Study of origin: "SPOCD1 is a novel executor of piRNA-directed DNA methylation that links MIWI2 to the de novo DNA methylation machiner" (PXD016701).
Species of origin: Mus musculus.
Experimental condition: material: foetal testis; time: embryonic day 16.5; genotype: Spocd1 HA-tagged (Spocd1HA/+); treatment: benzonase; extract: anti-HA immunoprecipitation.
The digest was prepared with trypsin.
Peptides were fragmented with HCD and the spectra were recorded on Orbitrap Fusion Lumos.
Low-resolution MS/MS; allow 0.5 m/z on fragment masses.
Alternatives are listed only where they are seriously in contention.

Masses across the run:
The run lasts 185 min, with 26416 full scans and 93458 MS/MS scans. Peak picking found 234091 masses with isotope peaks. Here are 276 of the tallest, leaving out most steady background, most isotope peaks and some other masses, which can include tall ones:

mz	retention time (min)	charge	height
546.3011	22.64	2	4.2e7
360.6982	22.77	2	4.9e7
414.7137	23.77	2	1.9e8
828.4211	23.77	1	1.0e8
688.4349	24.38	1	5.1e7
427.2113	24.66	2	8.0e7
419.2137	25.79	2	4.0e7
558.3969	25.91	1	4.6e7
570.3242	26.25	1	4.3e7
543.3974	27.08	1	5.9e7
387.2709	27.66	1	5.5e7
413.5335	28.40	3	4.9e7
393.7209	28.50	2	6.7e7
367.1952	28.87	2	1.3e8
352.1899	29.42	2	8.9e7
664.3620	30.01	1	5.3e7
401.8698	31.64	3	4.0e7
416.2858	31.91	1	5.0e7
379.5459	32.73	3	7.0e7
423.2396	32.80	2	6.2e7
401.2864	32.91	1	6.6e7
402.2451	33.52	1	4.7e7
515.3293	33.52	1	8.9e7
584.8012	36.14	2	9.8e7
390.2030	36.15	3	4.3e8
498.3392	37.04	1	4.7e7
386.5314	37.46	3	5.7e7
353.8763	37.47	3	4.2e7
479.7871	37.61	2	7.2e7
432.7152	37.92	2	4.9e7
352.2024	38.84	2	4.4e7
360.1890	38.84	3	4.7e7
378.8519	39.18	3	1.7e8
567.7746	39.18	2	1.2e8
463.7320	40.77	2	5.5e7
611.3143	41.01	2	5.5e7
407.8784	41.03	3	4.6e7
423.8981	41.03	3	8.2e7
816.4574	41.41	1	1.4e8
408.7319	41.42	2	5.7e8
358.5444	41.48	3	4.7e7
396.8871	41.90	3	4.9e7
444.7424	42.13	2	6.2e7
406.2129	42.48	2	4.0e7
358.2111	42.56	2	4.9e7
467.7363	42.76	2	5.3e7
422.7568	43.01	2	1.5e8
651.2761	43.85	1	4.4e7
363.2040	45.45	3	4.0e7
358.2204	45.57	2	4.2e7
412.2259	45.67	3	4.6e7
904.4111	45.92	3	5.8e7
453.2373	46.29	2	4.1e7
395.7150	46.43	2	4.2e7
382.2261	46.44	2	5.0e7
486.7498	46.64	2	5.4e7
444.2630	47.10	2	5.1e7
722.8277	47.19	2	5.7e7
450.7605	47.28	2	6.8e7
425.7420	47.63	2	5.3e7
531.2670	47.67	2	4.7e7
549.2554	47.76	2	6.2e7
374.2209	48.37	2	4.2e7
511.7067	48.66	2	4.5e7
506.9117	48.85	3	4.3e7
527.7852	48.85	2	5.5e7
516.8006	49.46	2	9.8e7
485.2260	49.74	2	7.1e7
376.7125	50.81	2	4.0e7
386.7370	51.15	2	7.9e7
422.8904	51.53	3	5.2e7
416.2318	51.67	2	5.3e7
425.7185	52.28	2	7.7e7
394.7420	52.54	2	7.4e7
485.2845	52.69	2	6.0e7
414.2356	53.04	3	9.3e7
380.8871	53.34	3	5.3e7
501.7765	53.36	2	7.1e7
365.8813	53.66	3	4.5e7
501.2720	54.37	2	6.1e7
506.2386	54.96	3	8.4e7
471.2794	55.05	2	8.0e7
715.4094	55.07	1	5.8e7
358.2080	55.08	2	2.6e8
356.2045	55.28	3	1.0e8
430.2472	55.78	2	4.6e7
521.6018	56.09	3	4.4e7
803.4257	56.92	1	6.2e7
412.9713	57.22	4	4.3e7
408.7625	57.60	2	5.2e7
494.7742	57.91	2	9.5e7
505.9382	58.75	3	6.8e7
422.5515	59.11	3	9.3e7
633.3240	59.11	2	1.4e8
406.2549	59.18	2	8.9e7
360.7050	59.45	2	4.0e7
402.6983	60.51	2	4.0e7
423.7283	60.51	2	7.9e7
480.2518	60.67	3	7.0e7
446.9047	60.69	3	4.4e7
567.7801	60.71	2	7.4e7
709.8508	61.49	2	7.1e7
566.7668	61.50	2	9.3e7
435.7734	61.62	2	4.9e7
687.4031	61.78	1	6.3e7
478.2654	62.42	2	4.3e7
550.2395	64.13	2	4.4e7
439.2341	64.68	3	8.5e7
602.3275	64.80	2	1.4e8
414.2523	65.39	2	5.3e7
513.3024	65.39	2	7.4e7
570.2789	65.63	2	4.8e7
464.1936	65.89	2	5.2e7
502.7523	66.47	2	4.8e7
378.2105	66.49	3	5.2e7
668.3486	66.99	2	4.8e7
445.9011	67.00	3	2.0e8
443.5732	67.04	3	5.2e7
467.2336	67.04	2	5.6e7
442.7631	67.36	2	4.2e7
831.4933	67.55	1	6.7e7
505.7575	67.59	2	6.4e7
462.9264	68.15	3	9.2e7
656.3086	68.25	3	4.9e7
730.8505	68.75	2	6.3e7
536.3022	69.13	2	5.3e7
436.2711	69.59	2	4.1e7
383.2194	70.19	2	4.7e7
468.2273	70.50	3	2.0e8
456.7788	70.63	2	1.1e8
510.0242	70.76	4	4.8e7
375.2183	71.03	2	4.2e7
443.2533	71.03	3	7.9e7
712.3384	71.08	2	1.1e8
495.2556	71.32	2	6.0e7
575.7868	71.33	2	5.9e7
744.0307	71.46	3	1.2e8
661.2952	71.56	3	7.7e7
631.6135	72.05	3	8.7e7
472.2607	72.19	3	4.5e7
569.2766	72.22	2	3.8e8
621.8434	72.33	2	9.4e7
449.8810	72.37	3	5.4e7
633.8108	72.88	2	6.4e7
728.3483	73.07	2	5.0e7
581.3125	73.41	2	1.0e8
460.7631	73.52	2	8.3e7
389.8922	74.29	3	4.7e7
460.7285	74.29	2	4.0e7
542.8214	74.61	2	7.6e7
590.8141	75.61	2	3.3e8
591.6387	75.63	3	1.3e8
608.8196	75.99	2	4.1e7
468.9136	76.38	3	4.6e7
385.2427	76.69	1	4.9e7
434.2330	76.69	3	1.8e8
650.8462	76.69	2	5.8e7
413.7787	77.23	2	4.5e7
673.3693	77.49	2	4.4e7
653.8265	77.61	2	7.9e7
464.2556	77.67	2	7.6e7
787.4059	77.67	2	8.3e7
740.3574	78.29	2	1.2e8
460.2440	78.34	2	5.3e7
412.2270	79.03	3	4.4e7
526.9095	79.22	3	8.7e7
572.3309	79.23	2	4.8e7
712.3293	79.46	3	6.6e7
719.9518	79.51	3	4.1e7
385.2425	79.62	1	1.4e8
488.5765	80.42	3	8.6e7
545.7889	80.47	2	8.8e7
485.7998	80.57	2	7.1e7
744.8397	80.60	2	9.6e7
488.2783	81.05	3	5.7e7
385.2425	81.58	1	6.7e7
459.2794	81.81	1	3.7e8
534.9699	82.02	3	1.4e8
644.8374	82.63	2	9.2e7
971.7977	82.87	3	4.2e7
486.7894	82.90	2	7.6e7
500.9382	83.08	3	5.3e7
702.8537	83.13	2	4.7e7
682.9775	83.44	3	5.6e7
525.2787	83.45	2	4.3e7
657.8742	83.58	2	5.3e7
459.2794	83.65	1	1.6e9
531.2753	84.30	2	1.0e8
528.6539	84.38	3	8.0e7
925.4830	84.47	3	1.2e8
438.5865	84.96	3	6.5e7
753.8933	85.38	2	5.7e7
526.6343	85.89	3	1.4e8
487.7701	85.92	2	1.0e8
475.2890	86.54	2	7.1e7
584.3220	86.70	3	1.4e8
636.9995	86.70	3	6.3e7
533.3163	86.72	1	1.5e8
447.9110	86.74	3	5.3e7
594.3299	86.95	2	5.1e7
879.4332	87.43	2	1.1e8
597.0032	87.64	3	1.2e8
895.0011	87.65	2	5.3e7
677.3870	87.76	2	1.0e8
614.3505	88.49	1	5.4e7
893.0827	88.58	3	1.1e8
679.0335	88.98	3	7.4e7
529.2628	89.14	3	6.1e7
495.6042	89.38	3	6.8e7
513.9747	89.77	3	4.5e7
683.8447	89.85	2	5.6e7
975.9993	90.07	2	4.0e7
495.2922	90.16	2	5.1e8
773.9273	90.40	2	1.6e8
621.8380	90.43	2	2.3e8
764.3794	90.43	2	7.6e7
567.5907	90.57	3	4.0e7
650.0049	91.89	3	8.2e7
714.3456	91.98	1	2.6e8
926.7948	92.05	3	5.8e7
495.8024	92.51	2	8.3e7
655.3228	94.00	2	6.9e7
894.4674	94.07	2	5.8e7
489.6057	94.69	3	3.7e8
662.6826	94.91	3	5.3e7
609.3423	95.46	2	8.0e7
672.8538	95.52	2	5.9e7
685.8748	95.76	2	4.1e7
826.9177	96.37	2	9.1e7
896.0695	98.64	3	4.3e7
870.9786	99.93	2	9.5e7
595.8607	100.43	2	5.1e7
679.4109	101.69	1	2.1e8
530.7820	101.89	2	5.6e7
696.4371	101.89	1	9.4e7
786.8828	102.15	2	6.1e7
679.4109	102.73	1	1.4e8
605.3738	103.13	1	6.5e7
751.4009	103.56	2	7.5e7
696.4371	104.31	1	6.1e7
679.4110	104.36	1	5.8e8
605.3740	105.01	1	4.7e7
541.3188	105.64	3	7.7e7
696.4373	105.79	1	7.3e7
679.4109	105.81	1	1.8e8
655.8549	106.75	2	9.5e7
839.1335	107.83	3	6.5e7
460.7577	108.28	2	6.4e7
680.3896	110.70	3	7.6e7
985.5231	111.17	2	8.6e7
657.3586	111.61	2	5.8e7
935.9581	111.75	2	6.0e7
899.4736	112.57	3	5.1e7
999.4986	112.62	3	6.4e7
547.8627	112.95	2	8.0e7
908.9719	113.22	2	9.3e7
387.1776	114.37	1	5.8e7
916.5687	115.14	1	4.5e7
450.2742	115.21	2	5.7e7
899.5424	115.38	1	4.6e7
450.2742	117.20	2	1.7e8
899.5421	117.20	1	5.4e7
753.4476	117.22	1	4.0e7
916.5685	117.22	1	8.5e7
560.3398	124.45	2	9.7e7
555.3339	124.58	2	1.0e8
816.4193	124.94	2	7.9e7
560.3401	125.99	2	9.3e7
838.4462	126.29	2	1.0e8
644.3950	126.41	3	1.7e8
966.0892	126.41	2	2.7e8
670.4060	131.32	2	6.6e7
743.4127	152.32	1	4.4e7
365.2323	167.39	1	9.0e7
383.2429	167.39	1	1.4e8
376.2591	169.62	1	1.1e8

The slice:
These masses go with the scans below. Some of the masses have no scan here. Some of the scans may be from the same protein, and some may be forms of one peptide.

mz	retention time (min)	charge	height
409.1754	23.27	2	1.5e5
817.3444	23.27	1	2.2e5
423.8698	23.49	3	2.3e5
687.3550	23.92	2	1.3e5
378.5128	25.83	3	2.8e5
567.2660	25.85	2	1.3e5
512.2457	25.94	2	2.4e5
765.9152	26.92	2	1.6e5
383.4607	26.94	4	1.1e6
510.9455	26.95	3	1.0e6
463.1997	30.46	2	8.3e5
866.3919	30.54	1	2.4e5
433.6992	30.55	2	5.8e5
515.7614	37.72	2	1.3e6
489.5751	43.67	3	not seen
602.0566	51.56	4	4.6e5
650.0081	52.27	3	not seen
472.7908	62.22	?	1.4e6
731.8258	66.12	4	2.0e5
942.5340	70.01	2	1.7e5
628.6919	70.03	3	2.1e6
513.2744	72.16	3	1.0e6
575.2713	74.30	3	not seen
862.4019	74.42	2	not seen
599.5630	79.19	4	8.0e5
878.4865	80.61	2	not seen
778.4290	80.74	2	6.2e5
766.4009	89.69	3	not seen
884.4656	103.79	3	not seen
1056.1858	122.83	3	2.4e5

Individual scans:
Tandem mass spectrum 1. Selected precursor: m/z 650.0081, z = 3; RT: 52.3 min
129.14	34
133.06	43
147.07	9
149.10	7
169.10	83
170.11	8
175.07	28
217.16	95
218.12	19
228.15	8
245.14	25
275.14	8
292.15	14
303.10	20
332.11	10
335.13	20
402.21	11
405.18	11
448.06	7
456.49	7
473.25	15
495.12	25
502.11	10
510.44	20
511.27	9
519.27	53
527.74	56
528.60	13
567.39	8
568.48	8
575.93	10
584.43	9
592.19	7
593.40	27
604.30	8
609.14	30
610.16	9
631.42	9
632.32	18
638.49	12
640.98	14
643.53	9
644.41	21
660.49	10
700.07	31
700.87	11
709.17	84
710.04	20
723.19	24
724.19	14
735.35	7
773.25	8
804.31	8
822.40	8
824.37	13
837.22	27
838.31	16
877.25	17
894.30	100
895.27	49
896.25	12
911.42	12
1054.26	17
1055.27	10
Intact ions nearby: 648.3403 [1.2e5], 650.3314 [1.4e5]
Peak annotations:
* 147.07 = y1
* 275.14 = y2
* 824.37 = y7
* 911.42 = y8
* 456.49 = y8 2+
* 700.07 = y13 2+
* 735.35 = b7
* 822.40 = b8
* 519.27 = b10 2+
* 129.14 = y1-H2O
* 804.31 = b8-H2O
* 510.44 = b10-H2O 2+
* 593.40 = a6
Top candidate: KPNPLANSNTSGYSELKK, secure, 99%
From: E3 ubiquitin-protein ligase TRIP12 (Trip12, G5E870)

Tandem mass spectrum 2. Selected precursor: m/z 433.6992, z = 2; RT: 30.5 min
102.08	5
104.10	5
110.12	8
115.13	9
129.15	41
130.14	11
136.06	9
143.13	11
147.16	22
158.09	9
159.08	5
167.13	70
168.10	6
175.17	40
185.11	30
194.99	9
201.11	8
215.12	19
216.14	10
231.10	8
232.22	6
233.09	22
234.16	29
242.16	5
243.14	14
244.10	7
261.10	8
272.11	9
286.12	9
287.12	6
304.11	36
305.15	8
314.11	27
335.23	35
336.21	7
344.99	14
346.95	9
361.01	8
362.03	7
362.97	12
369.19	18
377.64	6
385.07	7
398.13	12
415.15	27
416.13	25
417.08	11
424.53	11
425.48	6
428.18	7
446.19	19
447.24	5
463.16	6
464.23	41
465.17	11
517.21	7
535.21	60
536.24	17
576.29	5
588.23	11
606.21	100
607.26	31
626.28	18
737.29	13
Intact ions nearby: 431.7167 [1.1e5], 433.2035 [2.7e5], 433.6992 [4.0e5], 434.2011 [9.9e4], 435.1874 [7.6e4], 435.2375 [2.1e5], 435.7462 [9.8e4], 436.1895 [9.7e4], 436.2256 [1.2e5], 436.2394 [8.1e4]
Peak annotations:
* 147.16 = y1
* 234.16 = y2
* 335.23 = y3
* 464.23 = y4
* 535.21 = y5
* 606.21 = y6
* 737.29 = y7
* 369.19 = y7 2+
* 261.10 = b2
* 129.15 = y1-H2O
* 446.19 = y4-H2O
* 517.21 = y5-H2O
* 243.14 = b2-H2O
* 314.11 = b3-H2O
* 385.07 = b4-H2O
* 102.08 = a1
* 233.09 = a2
* 304.11 = a3
* 104.10 = Imm-M
* 465.17 = y4 isotope
* 536.24 = y5 isotope
* 607.26 = y6 isotope
Top candidate: EMAAETSK, secure, 99%
From: Paired amphipathic helix protein Sin3a (Sin3a, Q60520)

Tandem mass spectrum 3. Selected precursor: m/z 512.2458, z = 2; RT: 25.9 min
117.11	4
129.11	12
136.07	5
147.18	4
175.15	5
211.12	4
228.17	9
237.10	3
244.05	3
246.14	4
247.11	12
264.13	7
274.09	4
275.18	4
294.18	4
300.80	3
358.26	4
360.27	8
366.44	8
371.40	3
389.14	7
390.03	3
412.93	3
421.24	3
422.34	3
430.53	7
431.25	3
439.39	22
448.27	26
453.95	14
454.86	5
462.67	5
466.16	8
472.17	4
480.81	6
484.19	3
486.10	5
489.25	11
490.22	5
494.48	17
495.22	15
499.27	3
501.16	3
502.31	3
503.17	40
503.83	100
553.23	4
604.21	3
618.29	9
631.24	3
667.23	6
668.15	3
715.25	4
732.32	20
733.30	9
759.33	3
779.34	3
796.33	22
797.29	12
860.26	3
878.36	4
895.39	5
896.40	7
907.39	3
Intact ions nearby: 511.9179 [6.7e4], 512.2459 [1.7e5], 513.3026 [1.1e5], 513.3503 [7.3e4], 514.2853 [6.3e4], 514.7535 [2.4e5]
Peak annotations:
* 147.18 = y1
* 360.27 = y3
* 489.25 = y4
* 618.29 = y5
* 732.32 = y6
* 895.39 = y7
* 448.27 = y7 2+
* 129.11 = y1-H2O
* 878.36 = y7-NH3
* 274.09 = b2-H2O
* 275.18 = b2-NH3
* 389.14 = b3-NH3
* 860.26 = b7-NH3
* 264.13 = a2
* 439.39 = b7 2+ or y7-H2O 2+
* 503.17 = parent-H2O 2+
* 136.07 = Imm-Y
* 390.03 = b3-NH3 isotope
* 490.22 = y4 isotope
* 733.30 = y6 isotope
Top candidate: QYNEEGRK, probable, 90%

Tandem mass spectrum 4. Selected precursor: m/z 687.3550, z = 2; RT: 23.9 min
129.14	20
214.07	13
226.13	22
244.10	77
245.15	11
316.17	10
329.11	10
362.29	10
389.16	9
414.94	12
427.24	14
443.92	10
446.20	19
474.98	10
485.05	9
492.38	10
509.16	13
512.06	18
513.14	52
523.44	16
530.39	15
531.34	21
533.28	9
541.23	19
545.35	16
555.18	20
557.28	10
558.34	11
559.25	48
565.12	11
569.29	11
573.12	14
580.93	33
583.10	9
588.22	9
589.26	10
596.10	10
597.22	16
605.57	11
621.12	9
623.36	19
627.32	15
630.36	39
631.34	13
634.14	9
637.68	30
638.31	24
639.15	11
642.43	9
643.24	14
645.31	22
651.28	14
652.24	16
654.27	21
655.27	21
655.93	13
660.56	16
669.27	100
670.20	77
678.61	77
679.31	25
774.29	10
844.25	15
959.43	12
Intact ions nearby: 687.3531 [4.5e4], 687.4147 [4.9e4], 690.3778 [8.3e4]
Peak annotations:
* 244.10 = y2
* 530.39 = y5
* 645.31 = y6
* 774.29 = y7
* 959.43 = y9
* 580.93 = y11 2+
* 214.07 = b2
* 844.25 = b8
* 129.14 = y1-H2O
* 226.13 = y2-H2O
* 678.61 = parent-H2O 2+
Top candidate: VNNSGKEDASKPK, secure, 99%
From: Replication factor C subunit 1 (Rfc1, P35601)

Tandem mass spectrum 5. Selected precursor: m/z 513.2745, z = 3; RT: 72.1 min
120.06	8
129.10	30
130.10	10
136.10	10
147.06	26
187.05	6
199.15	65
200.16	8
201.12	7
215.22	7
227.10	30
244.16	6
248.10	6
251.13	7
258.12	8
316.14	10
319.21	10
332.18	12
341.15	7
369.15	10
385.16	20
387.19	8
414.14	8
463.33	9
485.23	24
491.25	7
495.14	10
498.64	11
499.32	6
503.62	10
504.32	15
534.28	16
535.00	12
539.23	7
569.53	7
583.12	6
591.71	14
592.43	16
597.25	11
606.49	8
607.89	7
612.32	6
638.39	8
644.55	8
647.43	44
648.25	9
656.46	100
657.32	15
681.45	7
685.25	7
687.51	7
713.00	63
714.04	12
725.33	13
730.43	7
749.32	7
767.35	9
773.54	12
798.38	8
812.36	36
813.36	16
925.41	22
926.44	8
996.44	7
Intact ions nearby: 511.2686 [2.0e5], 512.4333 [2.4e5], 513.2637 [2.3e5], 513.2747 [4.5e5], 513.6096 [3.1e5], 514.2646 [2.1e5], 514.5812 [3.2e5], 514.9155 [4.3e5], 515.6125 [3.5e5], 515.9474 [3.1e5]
Peak annotations:
* 147.06 = y1
* 248.10 = y2
* 319.21 = y3
* 597.25 = y5
* 725.33 = y6
* 812.36 = y7
* 925.41 = y8
* 463.33 = y8 2+
* 996.44 = y9
* 498.64 = y9 2+
* 534.28 = y10 2+
* 591.71 = y11 2+
* 656.46 = y12 2+
* 713.00 = y13 2+
* 227.10 = b2
* 129.10 = y1-H2O
* 647.43 = y12-H2O 2+
* 199.15 = a2
* 136.10 = Imm-Y
* 926.44 = y8 isotope
Top candidate: LLEDAALSKYDATK, secure, 99%
From: SWI/SNF-related matrix-associated actin-dependent regulator of chromatin subfamily D member 1 (Smarcd1, Q61466)

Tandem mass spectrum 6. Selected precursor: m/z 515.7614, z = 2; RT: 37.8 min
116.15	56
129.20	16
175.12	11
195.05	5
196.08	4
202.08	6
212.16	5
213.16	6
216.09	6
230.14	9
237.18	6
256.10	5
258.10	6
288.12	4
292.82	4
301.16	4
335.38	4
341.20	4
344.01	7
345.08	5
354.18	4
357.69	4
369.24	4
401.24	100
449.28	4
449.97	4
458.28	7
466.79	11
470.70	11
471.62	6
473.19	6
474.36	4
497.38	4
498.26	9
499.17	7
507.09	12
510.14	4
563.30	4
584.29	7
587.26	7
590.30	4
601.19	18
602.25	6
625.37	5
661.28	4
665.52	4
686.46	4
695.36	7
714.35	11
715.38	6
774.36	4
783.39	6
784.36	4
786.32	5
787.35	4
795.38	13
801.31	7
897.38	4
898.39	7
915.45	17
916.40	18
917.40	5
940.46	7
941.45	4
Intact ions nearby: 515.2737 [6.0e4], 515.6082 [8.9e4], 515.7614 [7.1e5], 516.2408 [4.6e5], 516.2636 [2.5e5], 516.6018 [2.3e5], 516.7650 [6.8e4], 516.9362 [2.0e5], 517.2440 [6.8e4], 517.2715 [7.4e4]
Peak annotations:
* 116.15 = y1
* 230.14 = y2
* 774.36 = y7
* 129.20 = b2
* 473.19 = b5
* 601.19 = b6
* 714.35 = b7
* 801.31 = b8
* 401.24 = b8 2+
* 915.45 = b9
* 212.16 = y2-H2O
* 213.16 = y2-NH3
* 584.29 = b6-NH3
* 783.39 = b8-H2O
* 897.38 = b9-H2O
* 898.39 = b9-NH3
* 602.25 = b6 isotope
* 715.38 = b7 isotope
Top candidate: GAKSEQLSNP, secure, 99%
From: Histone deacetylase 2 (Hdac2, P70288)

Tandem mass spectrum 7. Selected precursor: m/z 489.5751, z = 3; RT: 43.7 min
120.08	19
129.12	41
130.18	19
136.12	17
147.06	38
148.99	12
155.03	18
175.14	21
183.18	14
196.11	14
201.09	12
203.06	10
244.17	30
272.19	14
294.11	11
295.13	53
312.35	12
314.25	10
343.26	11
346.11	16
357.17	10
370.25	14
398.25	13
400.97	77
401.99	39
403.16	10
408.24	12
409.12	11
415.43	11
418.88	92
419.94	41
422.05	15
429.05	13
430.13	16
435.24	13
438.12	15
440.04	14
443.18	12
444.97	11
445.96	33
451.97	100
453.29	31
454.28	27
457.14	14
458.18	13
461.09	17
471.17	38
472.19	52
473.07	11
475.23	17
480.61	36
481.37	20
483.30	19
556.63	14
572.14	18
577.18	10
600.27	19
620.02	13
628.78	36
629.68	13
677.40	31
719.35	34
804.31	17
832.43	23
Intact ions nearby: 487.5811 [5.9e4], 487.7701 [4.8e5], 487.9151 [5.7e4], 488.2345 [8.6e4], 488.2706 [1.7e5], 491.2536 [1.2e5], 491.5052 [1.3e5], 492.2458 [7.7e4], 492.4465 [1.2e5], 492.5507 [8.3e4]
Peak annotations:
* 175.14 = y1
* 312.35 = y2
* 440.04 = y3
* 577.18 = y4
* 600.27 = y10 2+
* 400.97 = y10 3+
* 628.78 = y11 2+
* 677.40 = y12 2+
* 451.97 = y12 3+
* 445.96 = b9 2+
* 183.18 = a2
* 295.13 = y7 3+ or y2-NH3
* 120.08 = Imm-F
Top candidate: IPGSTEAFSHQHR, probable, 90%
From: Paired amphipathic helix protein Sin3a (Sin3a, Q60520)

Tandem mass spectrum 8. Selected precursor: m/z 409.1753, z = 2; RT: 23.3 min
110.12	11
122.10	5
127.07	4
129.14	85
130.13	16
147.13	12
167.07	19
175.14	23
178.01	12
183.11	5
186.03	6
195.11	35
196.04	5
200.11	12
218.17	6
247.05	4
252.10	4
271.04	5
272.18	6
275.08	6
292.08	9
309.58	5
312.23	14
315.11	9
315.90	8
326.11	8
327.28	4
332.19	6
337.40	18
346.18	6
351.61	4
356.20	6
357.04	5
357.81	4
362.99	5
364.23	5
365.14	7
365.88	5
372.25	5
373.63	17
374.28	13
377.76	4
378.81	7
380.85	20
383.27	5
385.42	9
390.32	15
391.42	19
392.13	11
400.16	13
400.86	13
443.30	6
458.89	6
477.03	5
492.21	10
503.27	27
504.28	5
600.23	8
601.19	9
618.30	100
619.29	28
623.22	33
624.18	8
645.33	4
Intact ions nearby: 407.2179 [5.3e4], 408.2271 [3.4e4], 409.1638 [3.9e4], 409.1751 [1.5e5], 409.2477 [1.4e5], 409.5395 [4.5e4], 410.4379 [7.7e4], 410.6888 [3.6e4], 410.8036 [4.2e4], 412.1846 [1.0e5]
Peak annotations:
* 147.13 = y1
* 218.17 = y2
* 332.19 = y3
* 492.21 = y4
* 623.22 = y5
* 312.23 = y5 2+
* 380.85 = y6 2+
* 195.11 = b2
* 326.11 = b3
* 600.23 = b5
* 129.14 = y1-H2O
* 200.11 = y2-H2O
* 315.11 = y3-NH3
* 167.07 = a2
* 400.16 = parent-H2O 2+
* 110.12 = Imm-H
* 624.18 = y5 isotope
Top candidate: GHMC[+57.0215]NAK, secure, 99%
From: Gamma-tubulin complex component 3 (Tubgcp3, P58854)

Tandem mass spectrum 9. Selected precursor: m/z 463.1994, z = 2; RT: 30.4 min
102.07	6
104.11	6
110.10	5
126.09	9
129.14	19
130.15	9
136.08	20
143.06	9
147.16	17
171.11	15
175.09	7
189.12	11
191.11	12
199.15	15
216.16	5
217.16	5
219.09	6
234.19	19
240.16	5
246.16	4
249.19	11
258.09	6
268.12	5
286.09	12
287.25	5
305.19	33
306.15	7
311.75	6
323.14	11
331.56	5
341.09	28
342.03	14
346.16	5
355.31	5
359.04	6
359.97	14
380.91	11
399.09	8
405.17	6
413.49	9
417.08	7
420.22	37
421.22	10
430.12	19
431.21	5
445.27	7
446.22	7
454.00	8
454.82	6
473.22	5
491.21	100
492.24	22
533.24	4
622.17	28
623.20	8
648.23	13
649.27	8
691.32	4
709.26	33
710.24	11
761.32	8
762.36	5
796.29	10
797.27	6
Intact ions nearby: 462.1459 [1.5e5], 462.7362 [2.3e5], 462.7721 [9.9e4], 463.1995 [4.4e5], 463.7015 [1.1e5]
Peak annotations:
* 147.16 = y1
* 234.19 = y2
* 305.19 = y3
* 420.22 = y4
* 491.21 = y5
* 246.16 = y5 2+
* 622.17 = y6
* 311.75 = y6 2+
* 709.26 = y7
* 355.31 = y7 2+
* 796.29 = y8
* 129.14 = y1-H2O
* 216.16 = y2-H2O
* 473.22 = y5-H2O
* 691.32 = y7-H2O
* 199.15 = b2-H2O
* 286.09 = b3-H2O
* 417.08 = b4-H2O
* 761.32 = b8-H2O
* 102.07 = a1
* 189.12 = a2
* 104.11 = Imm-M
* 421.22 = y4 isotope
* 492.24 = y5 isotope
* 623.20 = y6 isotope
* 710.24 = y7 isotope
* 797.27 = y8 isotope
Top candidate: ESSMADASK, secure, 99%
From: Paired amphipathic helix protein Sin3a (Sin3a, Q60520)

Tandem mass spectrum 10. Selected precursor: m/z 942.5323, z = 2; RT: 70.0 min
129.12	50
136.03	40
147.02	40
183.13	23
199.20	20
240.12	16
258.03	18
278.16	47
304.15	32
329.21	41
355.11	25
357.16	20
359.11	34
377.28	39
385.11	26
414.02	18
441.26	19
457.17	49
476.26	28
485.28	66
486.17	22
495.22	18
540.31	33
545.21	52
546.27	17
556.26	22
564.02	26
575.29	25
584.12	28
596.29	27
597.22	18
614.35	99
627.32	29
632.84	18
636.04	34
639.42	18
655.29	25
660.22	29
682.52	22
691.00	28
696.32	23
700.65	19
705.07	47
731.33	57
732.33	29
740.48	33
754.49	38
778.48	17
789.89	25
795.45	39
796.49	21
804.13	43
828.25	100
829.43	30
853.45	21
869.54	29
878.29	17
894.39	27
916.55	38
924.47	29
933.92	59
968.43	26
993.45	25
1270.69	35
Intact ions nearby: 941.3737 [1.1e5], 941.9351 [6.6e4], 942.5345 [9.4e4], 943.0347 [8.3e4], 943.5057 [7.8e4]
Peak annotations:
* 147.02 = y1
* 278.16 = y2
* 377.28 = y3
* 476.26 = y4
* 575.29 = y5
* 731.33 = y7
* 916.55 = y9
* 1270.69 = y13
* 636.04 = y13 2+
* 700.65 = y14 2+
* 778.48 = y16 2+
* 828.25 = y17 2+
* 329.21 = b3
* 485.28 = b5
* 614.35 = b6
* 853.45 = b9
* 968.43 = b10
* 705.07 = b15 2+
* 804.13 = b17 2+
* 129.12 = y1-H2O
* 359.11 = y3-H2O
* 596.29 = b6-H2O
* 754.49 = b16 2+ or a8
* 869.54 = b18 2+ or y18-H2O 2+
* 486.17 = b5 isotope
* 732.33 = y7 isotope
Top candidate: KTVGVEPAADGKGVVVVMK, secure, 99%
From: Large ribosomal subunit protein eL28 (Rpl28, P41105)

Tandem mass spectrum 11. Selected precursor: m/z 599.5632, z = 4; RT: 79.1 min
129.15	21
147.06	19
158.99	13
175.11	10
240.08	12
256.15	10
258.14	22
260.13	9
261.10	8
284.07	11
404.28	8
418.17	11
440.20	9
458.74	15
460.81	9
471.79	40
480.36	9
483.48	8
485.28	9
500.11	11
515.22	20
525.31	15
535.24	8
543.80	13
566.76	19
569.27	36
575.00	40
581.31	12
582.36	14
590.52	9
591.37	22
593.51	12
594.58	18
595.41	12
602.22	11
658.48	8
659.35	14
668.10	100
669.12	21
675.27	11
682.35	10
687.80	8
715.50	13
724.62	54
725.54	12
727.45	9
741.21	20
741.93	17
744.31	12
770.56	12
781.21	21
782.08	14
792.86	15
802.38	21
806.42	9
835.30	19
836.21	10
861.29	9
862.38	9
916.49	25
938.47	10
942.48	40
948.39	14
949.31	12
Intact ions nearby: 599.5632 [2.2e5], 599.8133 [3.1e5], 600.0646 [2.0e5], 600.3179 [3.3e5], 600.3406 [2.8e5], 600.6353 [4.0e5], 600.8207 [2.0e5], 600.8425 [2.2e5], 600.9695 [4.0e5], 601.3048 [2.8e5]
Peak annotations:
* 260.13 = y2
* 418.17 = y4
* 515.22 = y5
* 806.42 = y7
* 575.00 = y10 2+
* 668.10 = y11 2+
* 724.62 = y12 2+
* 781.21 = y13 2+
* 861.29 = y14 2+
* 175.11 = b2
* 675.27 = b6
* 835.30 = b7
* 948.39 = b8
* 147.06 = y1 or a2
* 916.49 = y8-H2O or y15-H2O 2+
* 158.99 = Imm-W
* 836.21 = b7 isotope
Top candidate: SSNKEEC[+57.0215]LLWVDKYKPASLK, secure, 99%
From: Replication factor C subunit 1 (Rfc1, P35601)

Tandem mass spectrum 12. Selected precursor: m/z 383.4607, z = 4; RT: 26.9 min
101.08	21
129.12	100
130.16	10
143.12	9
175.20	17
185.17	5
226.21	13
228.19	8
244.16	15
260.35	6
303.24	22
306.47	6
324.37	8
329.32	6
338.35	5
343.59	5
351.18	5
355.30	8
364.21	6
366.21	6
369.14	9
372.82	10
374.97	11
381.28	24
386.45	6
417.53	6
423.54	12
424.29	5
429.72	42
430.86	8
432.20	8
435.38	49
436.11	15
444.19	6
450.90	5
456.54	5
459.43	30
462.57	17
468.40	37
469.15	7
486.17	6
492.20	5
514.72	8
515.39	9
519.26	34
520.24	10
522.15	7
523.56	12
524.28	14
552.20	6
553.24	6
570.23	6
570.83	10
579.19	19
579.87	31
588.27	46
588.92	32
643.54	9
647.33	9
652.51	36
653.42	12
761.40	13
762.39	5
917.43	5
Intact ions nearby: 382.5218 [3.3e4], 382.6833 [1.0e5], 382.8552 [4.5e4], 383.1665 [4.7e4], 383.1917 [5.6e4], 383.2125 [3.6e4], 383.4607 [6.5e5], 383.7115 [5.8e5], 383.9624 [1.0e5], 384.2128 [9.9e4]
Peak annotations:
* 175.20 = y1
* 432.20 = y4
* 519.26 = y5
* 260.35 = y5 2+
* 761.40 = y7
* 381.28 = y7 2+
* 468.40 = y13 3+
* 579.19 = b11 2+
* 226.21 = b2-H2O
* 303.24 = a3
* 244.16 = b2 or b4 2+
* 520.24 = y5 isotope
* 762.39 = y7 isotope
Top candidate: ENSRIAVLESGSLR, secure, 99%
From: Muscle, skeletal receptor tyrosine-protein kinase (Musk, Q61006)

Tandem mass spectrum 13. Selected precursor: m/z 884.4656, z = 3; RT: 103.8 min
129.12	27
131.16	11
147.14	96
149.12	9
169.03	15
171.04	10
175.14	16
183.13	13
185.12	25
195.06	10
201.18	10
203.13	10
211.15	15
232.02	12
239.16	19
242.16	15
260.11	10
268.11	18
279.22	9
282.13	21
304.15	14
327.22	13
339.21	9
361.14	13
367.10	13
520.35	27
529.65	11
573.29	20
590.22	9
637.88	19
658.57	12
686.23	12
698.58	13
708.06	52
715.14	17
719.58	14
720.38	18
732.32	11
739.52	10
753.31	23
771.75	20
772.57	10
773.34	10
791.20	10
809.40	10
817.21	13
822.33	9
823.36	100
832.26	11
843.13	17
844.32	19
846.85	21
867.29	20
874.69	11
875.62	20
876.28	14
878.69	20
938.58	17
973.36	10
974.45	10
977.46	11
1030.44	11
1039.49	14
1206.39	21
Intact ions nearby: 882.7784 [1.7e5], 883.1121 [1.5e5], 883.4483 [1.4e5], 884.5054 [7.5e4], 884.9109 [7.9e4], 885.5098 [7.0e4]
Peak annotations:
* 175.14 = y1
* 304.15 = y2
* 520.35 = y4
* 720.38 = y6
* 1030.44 = y10
* 708.06 = y14 2+
* 938.58 = y17 2+
* 823.36 = y23 3+
* 185.12 = b2
* 282.13 = b3
* 878.69 = parent-H2O 3+
Top candidate: [+42.0106]-AAPLGPVKFWKPGTEGPGVSISEER, secure, 99%
From: Probable ATP-dependent RNA helicase DHX35 (Dhx35, A2ACQ1)

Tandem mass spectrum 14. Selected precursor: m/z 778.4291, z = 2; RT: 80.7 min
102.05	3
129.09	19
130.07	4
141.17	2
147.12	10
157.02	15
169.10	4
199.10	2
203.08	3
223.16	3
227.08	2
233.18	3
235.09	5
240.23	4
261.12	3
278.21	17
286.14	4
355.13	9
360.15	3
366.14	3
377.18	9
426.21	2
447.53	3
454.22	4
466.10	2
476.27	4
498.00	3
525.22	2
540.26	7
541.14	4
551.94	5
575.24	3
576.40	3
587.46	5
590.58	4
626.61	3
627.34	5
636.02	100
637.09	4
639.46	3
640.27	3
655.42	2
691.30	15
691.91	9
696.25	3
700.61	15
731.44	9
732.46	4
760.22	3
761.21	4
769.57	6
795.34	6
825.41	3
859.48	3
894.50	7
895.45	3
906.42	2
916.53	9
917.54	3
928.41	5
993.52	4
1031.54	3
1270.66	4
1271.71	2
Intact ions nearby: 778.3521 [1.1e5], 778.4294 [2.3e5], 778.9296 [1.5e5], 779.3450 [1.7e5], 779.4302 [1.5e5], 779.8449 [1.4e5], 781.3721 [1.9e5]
Relative to scan 10, this peptide measures about 328.21 Da lighter. Shared peaks include that scan's y3, y4, y5, y7, y9, y13, y13 2+ and y14 2+. Moved by the same mass: that scan's b5 to 157.02 (b2 here), b6 to 286.14 (b3 here), b9 to 525.22 (b6 here).
Peak annotations:
* 147.12 = y1
* 278.21 = y2
* 377.18 = y3
* 476.27 = y4
* 575.24 = y5
* 731.44 = y7
* 859.48 = y8
* 916.53 = y9
* 1031.54 = y10
* 551.94 = y11 2+
* 587.46 = y12 2+
* 1270.66 = y13
* 636.02 = y13 2+
* 700.61 = y14 2+
* 157.02 = b2
* 286.14 = b3
* 454.22 = b5
* 525.22 = b6
* 825.41 = b9
* 261.12 = y2-NH3
* 360.15 = y3-NH3
* 691.30 = y14-H2O 2+
* 355.13 = a4
* 426.21 = a5
* 129.09 = a2 or y1-H2O
* 769.57 = parent-H2O 2+
* 732.46 = y7 isotope
* 917.54 = y9 isotope
* 1271.71 = y13 isotope
Top candidate: GVEPAADGKGVVVVMK, secure, 99%
From: Large ribosomal subunit protein eL28 (Rpl28, P41105)

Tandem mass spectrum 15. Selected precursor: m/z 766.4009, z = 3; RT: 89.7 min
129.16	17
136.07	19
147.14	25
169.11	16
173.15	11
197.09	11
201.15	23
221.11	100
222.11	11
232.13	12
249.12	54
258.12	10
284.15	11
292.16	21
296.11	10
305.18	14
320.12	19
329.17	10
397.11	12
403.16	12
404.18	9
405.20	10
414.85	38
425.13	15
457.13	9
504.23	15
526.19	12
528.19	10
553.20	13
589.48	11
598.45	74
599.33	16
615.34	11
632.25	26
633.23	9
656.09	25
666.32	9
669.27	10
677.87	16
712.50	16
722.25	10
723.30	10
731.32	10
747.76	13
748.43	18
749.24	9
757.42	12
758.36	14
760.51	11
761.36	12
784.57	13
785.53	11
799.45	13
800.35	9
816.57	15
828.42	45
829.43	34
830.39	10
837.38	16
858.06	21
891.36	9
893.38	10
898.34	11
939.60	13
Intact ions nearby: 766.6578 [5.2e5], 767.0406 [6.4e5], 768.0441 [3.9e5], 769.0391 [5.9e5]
Peak annotations: nothing assigned
Top candidate: no peptide assigned

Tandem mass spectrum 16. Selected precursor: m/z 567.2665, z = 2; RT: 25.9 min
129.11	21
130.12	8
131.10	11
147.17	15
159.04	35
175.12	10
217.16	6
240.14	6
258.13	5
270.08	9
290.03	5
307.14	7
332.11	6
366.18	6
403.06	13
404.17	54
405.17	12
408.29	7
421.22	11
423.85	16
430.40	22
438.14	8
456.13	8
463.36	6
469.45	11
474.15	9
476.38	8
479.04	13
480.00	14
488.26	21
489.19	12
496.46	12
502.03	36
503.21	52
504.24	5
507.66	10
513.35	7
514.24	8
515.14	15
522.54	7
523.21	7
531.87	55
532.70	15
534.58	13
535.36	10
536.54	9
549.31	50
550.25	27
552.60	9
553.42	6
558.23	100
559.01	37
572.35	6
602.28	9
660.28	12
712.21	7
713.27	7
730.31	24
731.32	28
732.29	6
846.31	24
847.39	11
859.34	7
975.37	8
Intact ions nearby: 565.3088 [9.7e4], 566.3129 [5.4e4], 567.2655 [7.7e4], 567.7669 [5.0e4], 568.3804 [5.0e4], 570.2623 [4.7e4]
Peak annotations:
* 147.17 = y1
* 307.14 = y2
* 404.17 = y3
* 660.28 = y5
* 731.32 = y6
* 366.18 = y6 2+
* 846.31 = y7
* 423.85 = y7 2+
* 975.37 = y8
* 488.26 = y8 2+
* 531.87 = y9 2+
* 159.04 = b2
* 403.06 = b4
* 474.15 = b5
* 602.28 = b6
* 730.31 = b7
* 129.11 = y1-H2O
* 290.03 = y2-NH3
* 514.24 = y4-H2O
* 515.14 = y4-NH3
* 270.08 = b3-H2O
* 456.13 = b5-H2O
* 712.21 = b7-H2O
* 713.27 = b7-NH3
* 131.10 = a2
* 558.23 = parent-H2O 2+
* 405.17 = y3 isotope
* 732.29 = y6 isotope
* 847.39 = y7 isotope
Top candidate: ASEDAKQPC[+57.0215]K, secure, 99%
From: Replication factor C subunit 1 (Rfc1, P35601)

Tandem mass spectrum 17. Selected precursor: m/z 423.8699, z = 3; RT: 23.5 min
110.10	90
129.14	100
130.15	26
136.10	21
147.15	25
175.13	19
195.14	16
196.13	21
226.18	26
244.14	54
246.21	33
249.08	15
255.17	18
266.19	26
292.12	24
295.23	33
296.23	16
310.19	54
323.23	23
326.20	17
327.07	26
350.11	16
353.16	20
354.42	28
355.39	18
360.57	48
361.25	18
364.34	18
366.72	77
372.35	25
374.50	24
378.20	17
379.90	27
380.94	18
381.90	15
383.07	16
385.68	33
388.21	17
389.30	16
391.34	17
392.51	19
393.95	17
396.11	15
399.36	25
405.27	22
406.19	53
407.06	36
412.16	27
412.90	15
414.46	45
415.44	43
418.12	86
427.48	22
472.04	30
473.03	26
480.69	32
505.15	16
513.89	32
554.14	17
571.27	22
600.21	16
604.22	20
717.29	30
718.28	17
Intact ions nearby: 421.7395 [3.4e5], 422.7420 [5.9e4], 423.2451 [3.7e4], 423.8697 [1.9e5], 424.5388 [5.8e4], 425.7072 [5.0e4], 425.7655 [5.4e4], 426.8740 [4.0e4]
Peak annotations:
* 147.15 = y1
* 244.14 = y2
* 399.36 = y7 2+
* 480.69 = y8 2+
* 366.72 = y9 3+
* 385.68 = y10 3+
* 310.19 = b3
* 513.89 = b9 2+
* 129.14 = y1-H2O
* 226.18 = y2-H2O
* 292.12 = b3-H2O
* 372.35 = y3 or b7-H2O 2+
* 418.12 = parent-H2O 3+
* 110.10 = Imm-H
* 136.10 = Imm-Y
Top candidate: DGHYSNSHKPK, secure, 99%
From: Peptidyl-prolyl cis-trans isomerase-like 4 (Ppil4, Q9CXG3)

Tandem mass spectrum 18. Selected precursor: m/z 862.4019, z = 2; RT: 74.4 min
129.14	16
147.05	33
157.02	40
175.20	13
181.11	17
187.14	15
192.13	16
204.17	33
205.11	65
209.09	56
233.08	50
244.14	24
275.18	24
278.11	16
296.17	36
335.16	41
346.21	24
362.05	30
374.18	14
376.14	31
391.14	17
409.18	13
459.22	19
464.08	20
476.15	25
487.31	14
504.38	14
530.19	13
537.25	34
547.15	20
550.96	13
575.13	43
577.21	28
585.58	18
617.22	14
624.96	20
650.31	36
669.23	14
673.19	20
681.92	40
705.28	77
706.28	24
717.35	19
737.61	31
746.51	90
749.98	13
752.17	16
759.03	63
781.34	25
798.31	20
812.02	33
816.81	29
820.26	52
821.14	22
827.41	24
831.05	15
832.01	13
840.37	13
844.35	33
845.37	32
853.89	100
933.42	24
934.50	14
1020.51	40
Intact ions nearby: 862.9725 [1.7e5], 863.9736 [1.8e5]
Peak annotations:
* 175.20 = y1
* 335.16 = y2
* 464.08 = y3
* 577.21 = y4
* 705.28 = y5
* 820.26 = y6
* 933.42 = y7
* 1020.51 = y8
* 624.96 = y10 2+
* 681.92 = y11 2+
* 746.51 = y12 2+
* 812.02 = y13 2+
* 233.08 = b2
* 362.05 = b3
* 476.15 = b4
* 575.13 = b5
* 157.02 = y1-H2O
* 459.22 = b4-NH3
* 205.11 = a2
* 547.15 = a5
* 706.28 = y5 isotope
* 821.14 = y6 isotope
* 934.50 = y7 isotope
Top candidate: TMENVESLDKLEC[+57.0215]R, secure, 99%
From: Paired amphipathic helix protein Sin3a (Sin3a, Q60520)

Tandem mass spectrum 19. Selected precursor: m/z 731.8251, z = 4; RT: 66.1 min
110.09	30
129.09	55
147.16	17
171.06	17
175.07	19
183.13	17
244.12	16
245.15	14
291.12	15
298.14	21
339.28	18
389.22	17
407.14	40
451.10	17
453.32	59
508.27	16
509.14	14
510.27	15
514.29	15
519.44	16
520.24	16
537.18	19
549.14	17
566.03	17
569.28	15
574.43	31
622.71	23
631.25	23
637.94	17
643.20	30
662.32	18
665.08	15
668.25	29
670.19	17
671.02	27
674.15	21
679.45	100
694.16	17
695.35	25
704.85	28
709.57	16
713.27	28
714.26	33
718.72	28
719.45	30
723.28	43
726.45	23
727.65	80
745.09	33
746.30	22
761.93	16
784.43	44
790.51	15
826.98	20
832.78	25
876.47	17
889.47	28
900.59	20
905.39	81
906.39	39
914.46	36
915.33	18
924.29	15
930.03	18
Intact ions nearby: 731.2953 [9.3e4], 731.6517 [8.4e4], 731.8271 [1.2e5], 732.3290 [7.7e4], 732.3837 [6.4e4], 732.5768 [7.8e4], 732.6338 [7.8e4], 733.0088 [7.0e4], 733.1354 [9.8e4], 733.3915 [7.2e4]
Peak annotations:
* 175.07 = y1
* 694.16 = y5
* 905.39 = y7
* 510.27 = y8 2+
* 574.43 = y9 2+
* 679.45 = y11 2+
* 745.09 = y12 2+
* 930.03 = y22 3+
* 298.14 = b2
* 514.29 = b4
* 643.20 = b5
* 508.27 = b8 2+
* 784.43 = b12 2+
* 832.78 = b13 2+
* 889.47 = b14 2+
* 451.10 = y3 or b7 2+
* 453.32 = y11 3+ or y7 2+
* 718.72 = b11 2+ or y17 3+
* 727.65 = parent-H2O 4+
* 110.09 = Imm-H
* 906.39 = y7 isotope
Top candidate: HC[+57.0215]SEEKEDEEYMPIKNPNQDIYR, secure, 99%
From: Peptidyl-prolyl cis-trans isomerase-like 4 (Ppil4, Q9CXG3)

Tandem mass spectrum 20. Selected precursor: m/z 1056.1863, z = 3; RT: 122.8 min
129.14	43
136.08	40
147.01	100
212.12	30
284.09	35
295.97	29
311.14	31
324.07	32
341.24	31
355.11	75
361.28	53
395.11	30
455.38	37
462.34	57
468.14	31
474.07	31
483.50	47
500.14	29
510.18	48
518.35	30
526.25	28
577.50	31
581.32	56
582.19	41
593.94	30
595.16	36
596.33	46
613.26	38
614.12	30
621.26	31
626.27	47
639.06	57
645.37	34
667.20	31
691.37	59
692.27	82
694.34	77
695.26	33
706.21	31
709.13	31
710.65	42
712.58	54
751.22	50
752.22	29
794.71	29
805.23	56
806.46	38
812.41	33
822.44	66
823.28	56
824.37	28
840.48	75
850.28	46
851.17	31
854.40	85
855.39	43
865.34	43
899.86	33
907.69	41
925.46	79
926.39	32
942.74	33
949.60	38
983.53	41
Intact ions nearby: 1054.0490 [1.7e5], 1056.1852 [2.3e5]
Peak annotations:
* 147.01 = y1
* 361.28 = y3
* 462.34 = y4
* 691.37 = y6
* 854.40 = y7
* 925.46 = y8
* 500.14 = b6
* 613.26 = b7
* 840.48 = b9
* 129.14 = y1-H2O
* 136.08 = Imm-Y
* 855.39 = y7 isotope
* 926.39 = y8 isotope
Top candidate: GSGINALVQPEPGEALGVYC[+57.0215]IDAYNDTLTK as its M+1 isotope, probable, 90%
From: TRPM8 channel-associated factor 2 (Tcaf2, Q921K8)

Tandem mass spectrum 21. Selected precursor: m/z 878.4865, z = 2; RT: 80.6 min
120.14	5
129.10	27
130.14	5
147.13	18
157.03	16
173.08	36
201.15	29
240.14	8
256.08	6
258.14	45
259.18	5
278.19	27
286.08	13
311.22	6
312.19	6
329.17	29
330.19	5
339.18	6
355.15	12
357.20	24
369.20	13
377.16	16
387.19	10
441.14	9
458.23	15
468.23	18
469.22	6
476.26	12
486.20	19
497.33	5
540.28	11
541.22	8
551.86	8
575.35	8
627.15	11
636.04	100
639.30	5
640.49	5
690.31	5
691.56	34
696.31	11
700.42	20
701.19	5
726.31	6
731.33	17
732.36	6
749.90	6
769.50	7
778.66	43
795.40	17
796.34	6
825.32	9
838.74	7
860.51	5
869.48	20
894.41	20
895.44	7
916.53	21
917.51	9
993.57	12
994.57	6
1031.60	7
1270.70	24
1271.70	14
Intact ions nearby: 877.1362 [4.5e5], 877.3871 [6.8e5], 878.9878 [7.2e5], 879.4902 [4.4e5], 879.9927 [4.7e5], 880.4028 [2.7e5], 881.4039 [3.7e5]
Against scan 10, this peptide measures about 128.09 Da lighter. Shared peaks include that scan's y4, y5, y7, y9, y13, y13 2+, y14 2+ and y16 2+. Moved by the same mass: that scan's b3 to 201.15 (b2 here), b5 to 357.20 (b4 here), b6 to 486.20 (b5 here).
Peak annotations:
* 147.13 = y1
* 278.19 = y2
* 377.16 = y3
* 476.26 = y4
* 575.35 = y5
* 731.33 = y7
* 916.53 = y9
* 1031.60 = y10
* 551.86 = y11 2+
* 1270.70 = y13
* 636.04 = y13 2+
* 700.42 = y14 2+
* 749.90 = y15 2+
* 778.66 = y16 2+
* 201.15 = b2
* 258.14 = b3
* 357.20 = b4
* 486.20 = b5
* 129.10 = y1-H2O
* 691.56 = y14-H2O 2+
* 769.50 = y16-H2O 2+
* 240.14 = b3-H2O
* 339.18 = b4-H2O
* 468.23 = b5-H2O
* 173.08 = a2
* 329.17 = a4
* 458.23 = a5 or y4-H2O
* 869.48 = parent-H2O 2+
* 732.36 = y7 isotope
* 917.51 = y9 isotope
* 1271.70 = y13 isotope
Top candidate: TVGVEPAADGKGVVVVMK, secure, 99%
From: Large ribosomal subunit protein eL28 (Rpl28, P41105)

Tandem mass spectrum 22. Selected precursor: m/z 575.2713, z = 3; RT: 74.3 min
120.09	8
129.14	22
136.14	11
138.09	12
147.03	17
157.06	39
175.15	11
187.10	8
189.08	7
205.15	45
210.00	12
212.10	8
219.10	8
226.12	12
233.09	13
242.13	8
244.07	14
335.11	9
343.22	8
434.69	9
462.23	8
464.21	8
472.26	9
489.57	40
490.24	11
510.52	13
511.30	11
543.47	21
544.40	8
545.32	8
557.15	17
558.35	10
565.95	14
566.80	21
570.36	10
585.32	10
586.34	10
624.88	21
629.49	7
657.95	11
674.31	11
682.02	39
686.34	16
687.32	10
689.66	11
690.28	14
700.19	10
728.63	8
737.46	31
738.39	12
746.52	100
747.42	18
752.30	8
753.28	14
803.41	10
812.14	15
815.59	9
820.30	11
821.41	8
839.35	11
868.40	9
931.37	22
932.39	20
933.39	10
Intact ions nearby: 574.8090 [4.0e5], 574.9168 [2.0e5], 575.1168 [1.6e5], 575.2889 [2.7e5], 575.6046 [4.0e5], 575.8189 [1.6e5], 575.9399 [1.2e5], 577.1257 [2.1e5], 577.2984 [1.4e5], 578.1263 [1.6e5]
The same neutral mass as scan 18, at another charge and at about the same time. The peaks in common include that scan's y1, y2, y3, y6, y10 2+, y11 2+, y12 2+ and y13 2+.
Peak annotations:
* 175.15 = y1
* 335.11 = y2
* 464.21 = y3
* 820.30 = y6
* 624.88 = y10 2+
* 682.02 = y11 2+
* 746.52 = y12 2+
* 812.14 = y13 2+
* 233.09 = b2
* 157.06 = y1-H2O
* 737.46 = y12-H2O 2+
* 557.15 = b5-H2O
* 205.15 = a2
* 510.52 = b9 2+ or y8 2+
* 686.34 = b6-H2O or b12-H2O 2+
Top candidate: TMENVESLDKLEC[+57.0215]R, secure, 99%
From: Paired amphipathic helix protein Sin3a (Sin3a, Q60520)

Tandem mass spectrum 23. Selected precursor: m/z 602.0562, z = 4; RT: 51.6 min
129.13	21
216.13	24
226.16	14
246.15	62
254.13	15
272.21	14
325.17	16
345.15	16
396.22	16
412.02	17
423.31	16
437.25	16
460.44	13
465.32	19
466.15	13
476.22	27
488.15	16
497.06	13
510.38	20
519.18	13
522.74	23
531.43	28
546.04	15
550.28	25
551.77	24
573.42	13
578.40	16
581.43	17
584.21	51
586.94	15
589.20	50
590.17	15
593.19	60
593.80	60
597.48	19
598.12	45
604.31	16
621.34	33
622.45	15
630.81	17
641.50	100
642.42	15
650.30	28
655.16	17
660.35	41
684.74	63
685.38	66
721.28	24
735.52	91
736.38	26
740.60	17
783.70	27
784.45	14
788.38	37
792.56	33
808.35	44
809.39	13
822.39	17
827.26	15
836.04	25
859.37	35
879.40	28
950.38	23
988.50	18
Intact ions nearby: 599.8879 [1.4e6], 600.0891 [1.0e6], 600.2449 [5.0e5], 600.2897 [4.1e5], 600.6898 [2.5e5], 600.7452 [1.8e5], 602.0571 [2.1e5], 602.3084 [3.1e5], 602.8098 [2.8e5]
Relative to scan 1, this peptide measures about 457.19 Da heavier. The peaks in common include that scan's b8. Moved by the same mass, divided by the ion's charge: that scan's y1 to 604.31 (y5 here), y8 2+ to 684.74 (y12 2+ here).
Peak annotations:
* 246.15 = y2
* 476.22 = y4
* 604.31 = y5
* 423.31 = y7 2+
* 531.43 = y9 2+
* 641.50 = y11 2+
* 684.74 = y12 2+
* 735.52 = y13 2+
* 792.56 = y14 2+
* 836.04 = y15 2+
* 226.16 = b2
* 437.25 = b4
* 550.28 = b5
* 621.34 = b6
* 822.39 = b8
* 622.45 = b6 isotope
Top candidate: KPNPLANSNTSGYSELKKDDAR, secure, 99%
From: E3 ubiquitin-protein ligase TRIP12 (Trip12, G5E870)

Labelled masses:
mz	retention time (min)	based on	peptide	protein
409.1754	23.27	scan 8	GHMC[+57.0215]NAK	Tubgcp3
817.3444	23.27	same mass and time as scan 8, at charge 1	GHMC[+57.0215]NAK	Tubgcp3
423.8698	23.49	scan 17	DGHYSNSHKPK	Ppil4
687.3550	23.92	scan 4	VNNSGKEDASKPK	Rfc1
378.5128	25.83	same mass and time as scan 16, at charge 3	ASEDAKQPC[+57.0215]K	Rfc1
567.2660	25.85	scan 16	ASEDAKQPC[+57.0215]K	Rfc1
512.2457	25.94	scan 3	QYNEEGRK	-
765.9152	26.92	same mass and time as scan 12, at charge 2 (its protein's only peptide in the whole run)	ENSRIAVLESGSLR	Musk (rests on one peptide)
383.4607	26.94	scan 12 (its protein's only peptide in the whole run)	ENSRIAVLESGSLR	Musk (rests on one peptide)
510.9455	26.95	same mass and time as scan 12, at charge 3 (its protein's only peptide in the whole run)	ENSRIAVLESGSLR	Musk (rests on one peptide)
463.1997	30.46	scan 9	ESSMADASK	Sin3a
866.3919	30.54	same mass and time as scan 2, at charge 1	EMAAETSK	Sin3a
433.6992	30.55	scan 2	EMAAETSK	Sin3a
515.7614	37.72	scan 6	GAKSEQLSNP	Hdac2
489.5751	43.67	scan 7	IPGSTEAFSHQHR	Sin3a
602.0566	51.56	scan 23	KPNPLANSNTSGYSELKKDDAR	Trip12
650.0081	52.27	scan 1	KPNPLANSNTSGYSELKK	Trip12
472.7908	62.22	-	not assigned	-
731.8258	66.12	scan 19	HC[+57.0215]SEEKEDEEYMPIKNPNQDIYR	Ppil4
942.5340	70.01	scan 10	KTVGVEPAADGKGVVVVMK	Rpl28
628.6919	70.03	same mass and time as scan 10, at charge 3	KTVGVEPAADGKGVVVVMK	Rpl28
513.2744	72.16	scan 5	LLEDAALSKYDATK	Smarcd1
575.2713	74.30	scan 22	TMENVESLDKLEC[+57.0215]R	Sin3a
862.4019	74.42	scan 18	TMENVESLDKLEC[+57.0215]R	Sin3a
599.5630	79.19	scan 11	SSNKEEC[+57.0215]LLWVDKYKPASLK	Rfc1
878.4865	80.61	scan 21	TVGVEPAADGKGVVVVMK	Rpl28
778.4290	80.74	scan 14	GVEPAADGKGVVVVMK	Rpl28
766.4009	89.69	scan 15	not assigned	-
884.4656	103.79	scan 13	[+42.0106]-AAPLGPVKFWKPGTEGPGVSISEER	Dhx35
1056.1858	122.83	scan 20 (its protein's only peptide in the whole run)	GSGINALVQPEPGEALGVYC[+57.0215]IDAYNDTLTK as its M+1 isotope	Tcaf2 (rests on one peptide)

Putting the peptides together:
- Scans 1 and 23: 2 peptides of E3 ubiquitin-protein ligase TRIP12 (Trip12, G5E870). These scans cover residues 832-853 of its 2025 residues.
- Scans 2, 7, 9, 18 and 22: 4 peptides of Paired amphipathic helix protein Sin3a (Sin3a, Q60520). These scans cover residues 20-32, 450-458, 1156-1169 and 1226-1233 of its 1274 residues.
- Scans 4, 11 and 16: 3 peptides of Replication factor C subunit 1 (Rfc1, P35601). These scans cover residues 44-56, 290-299 and 561-580 of its 1131 residues.
- Scans 10, 14 and 21: 3 peptides of Large ribosomal subunit protein eL28 (Rpl28, P41105). These scans cover residues 47-65 of its 137 residues.
- Scans 17 and 19: 2 peptides of Peptidyl-prolyl cis-trans isomerase-like 4 (Ppil4, Q9CXG3). These scans cover residues 391-413 and 450-460 of its 492 residues.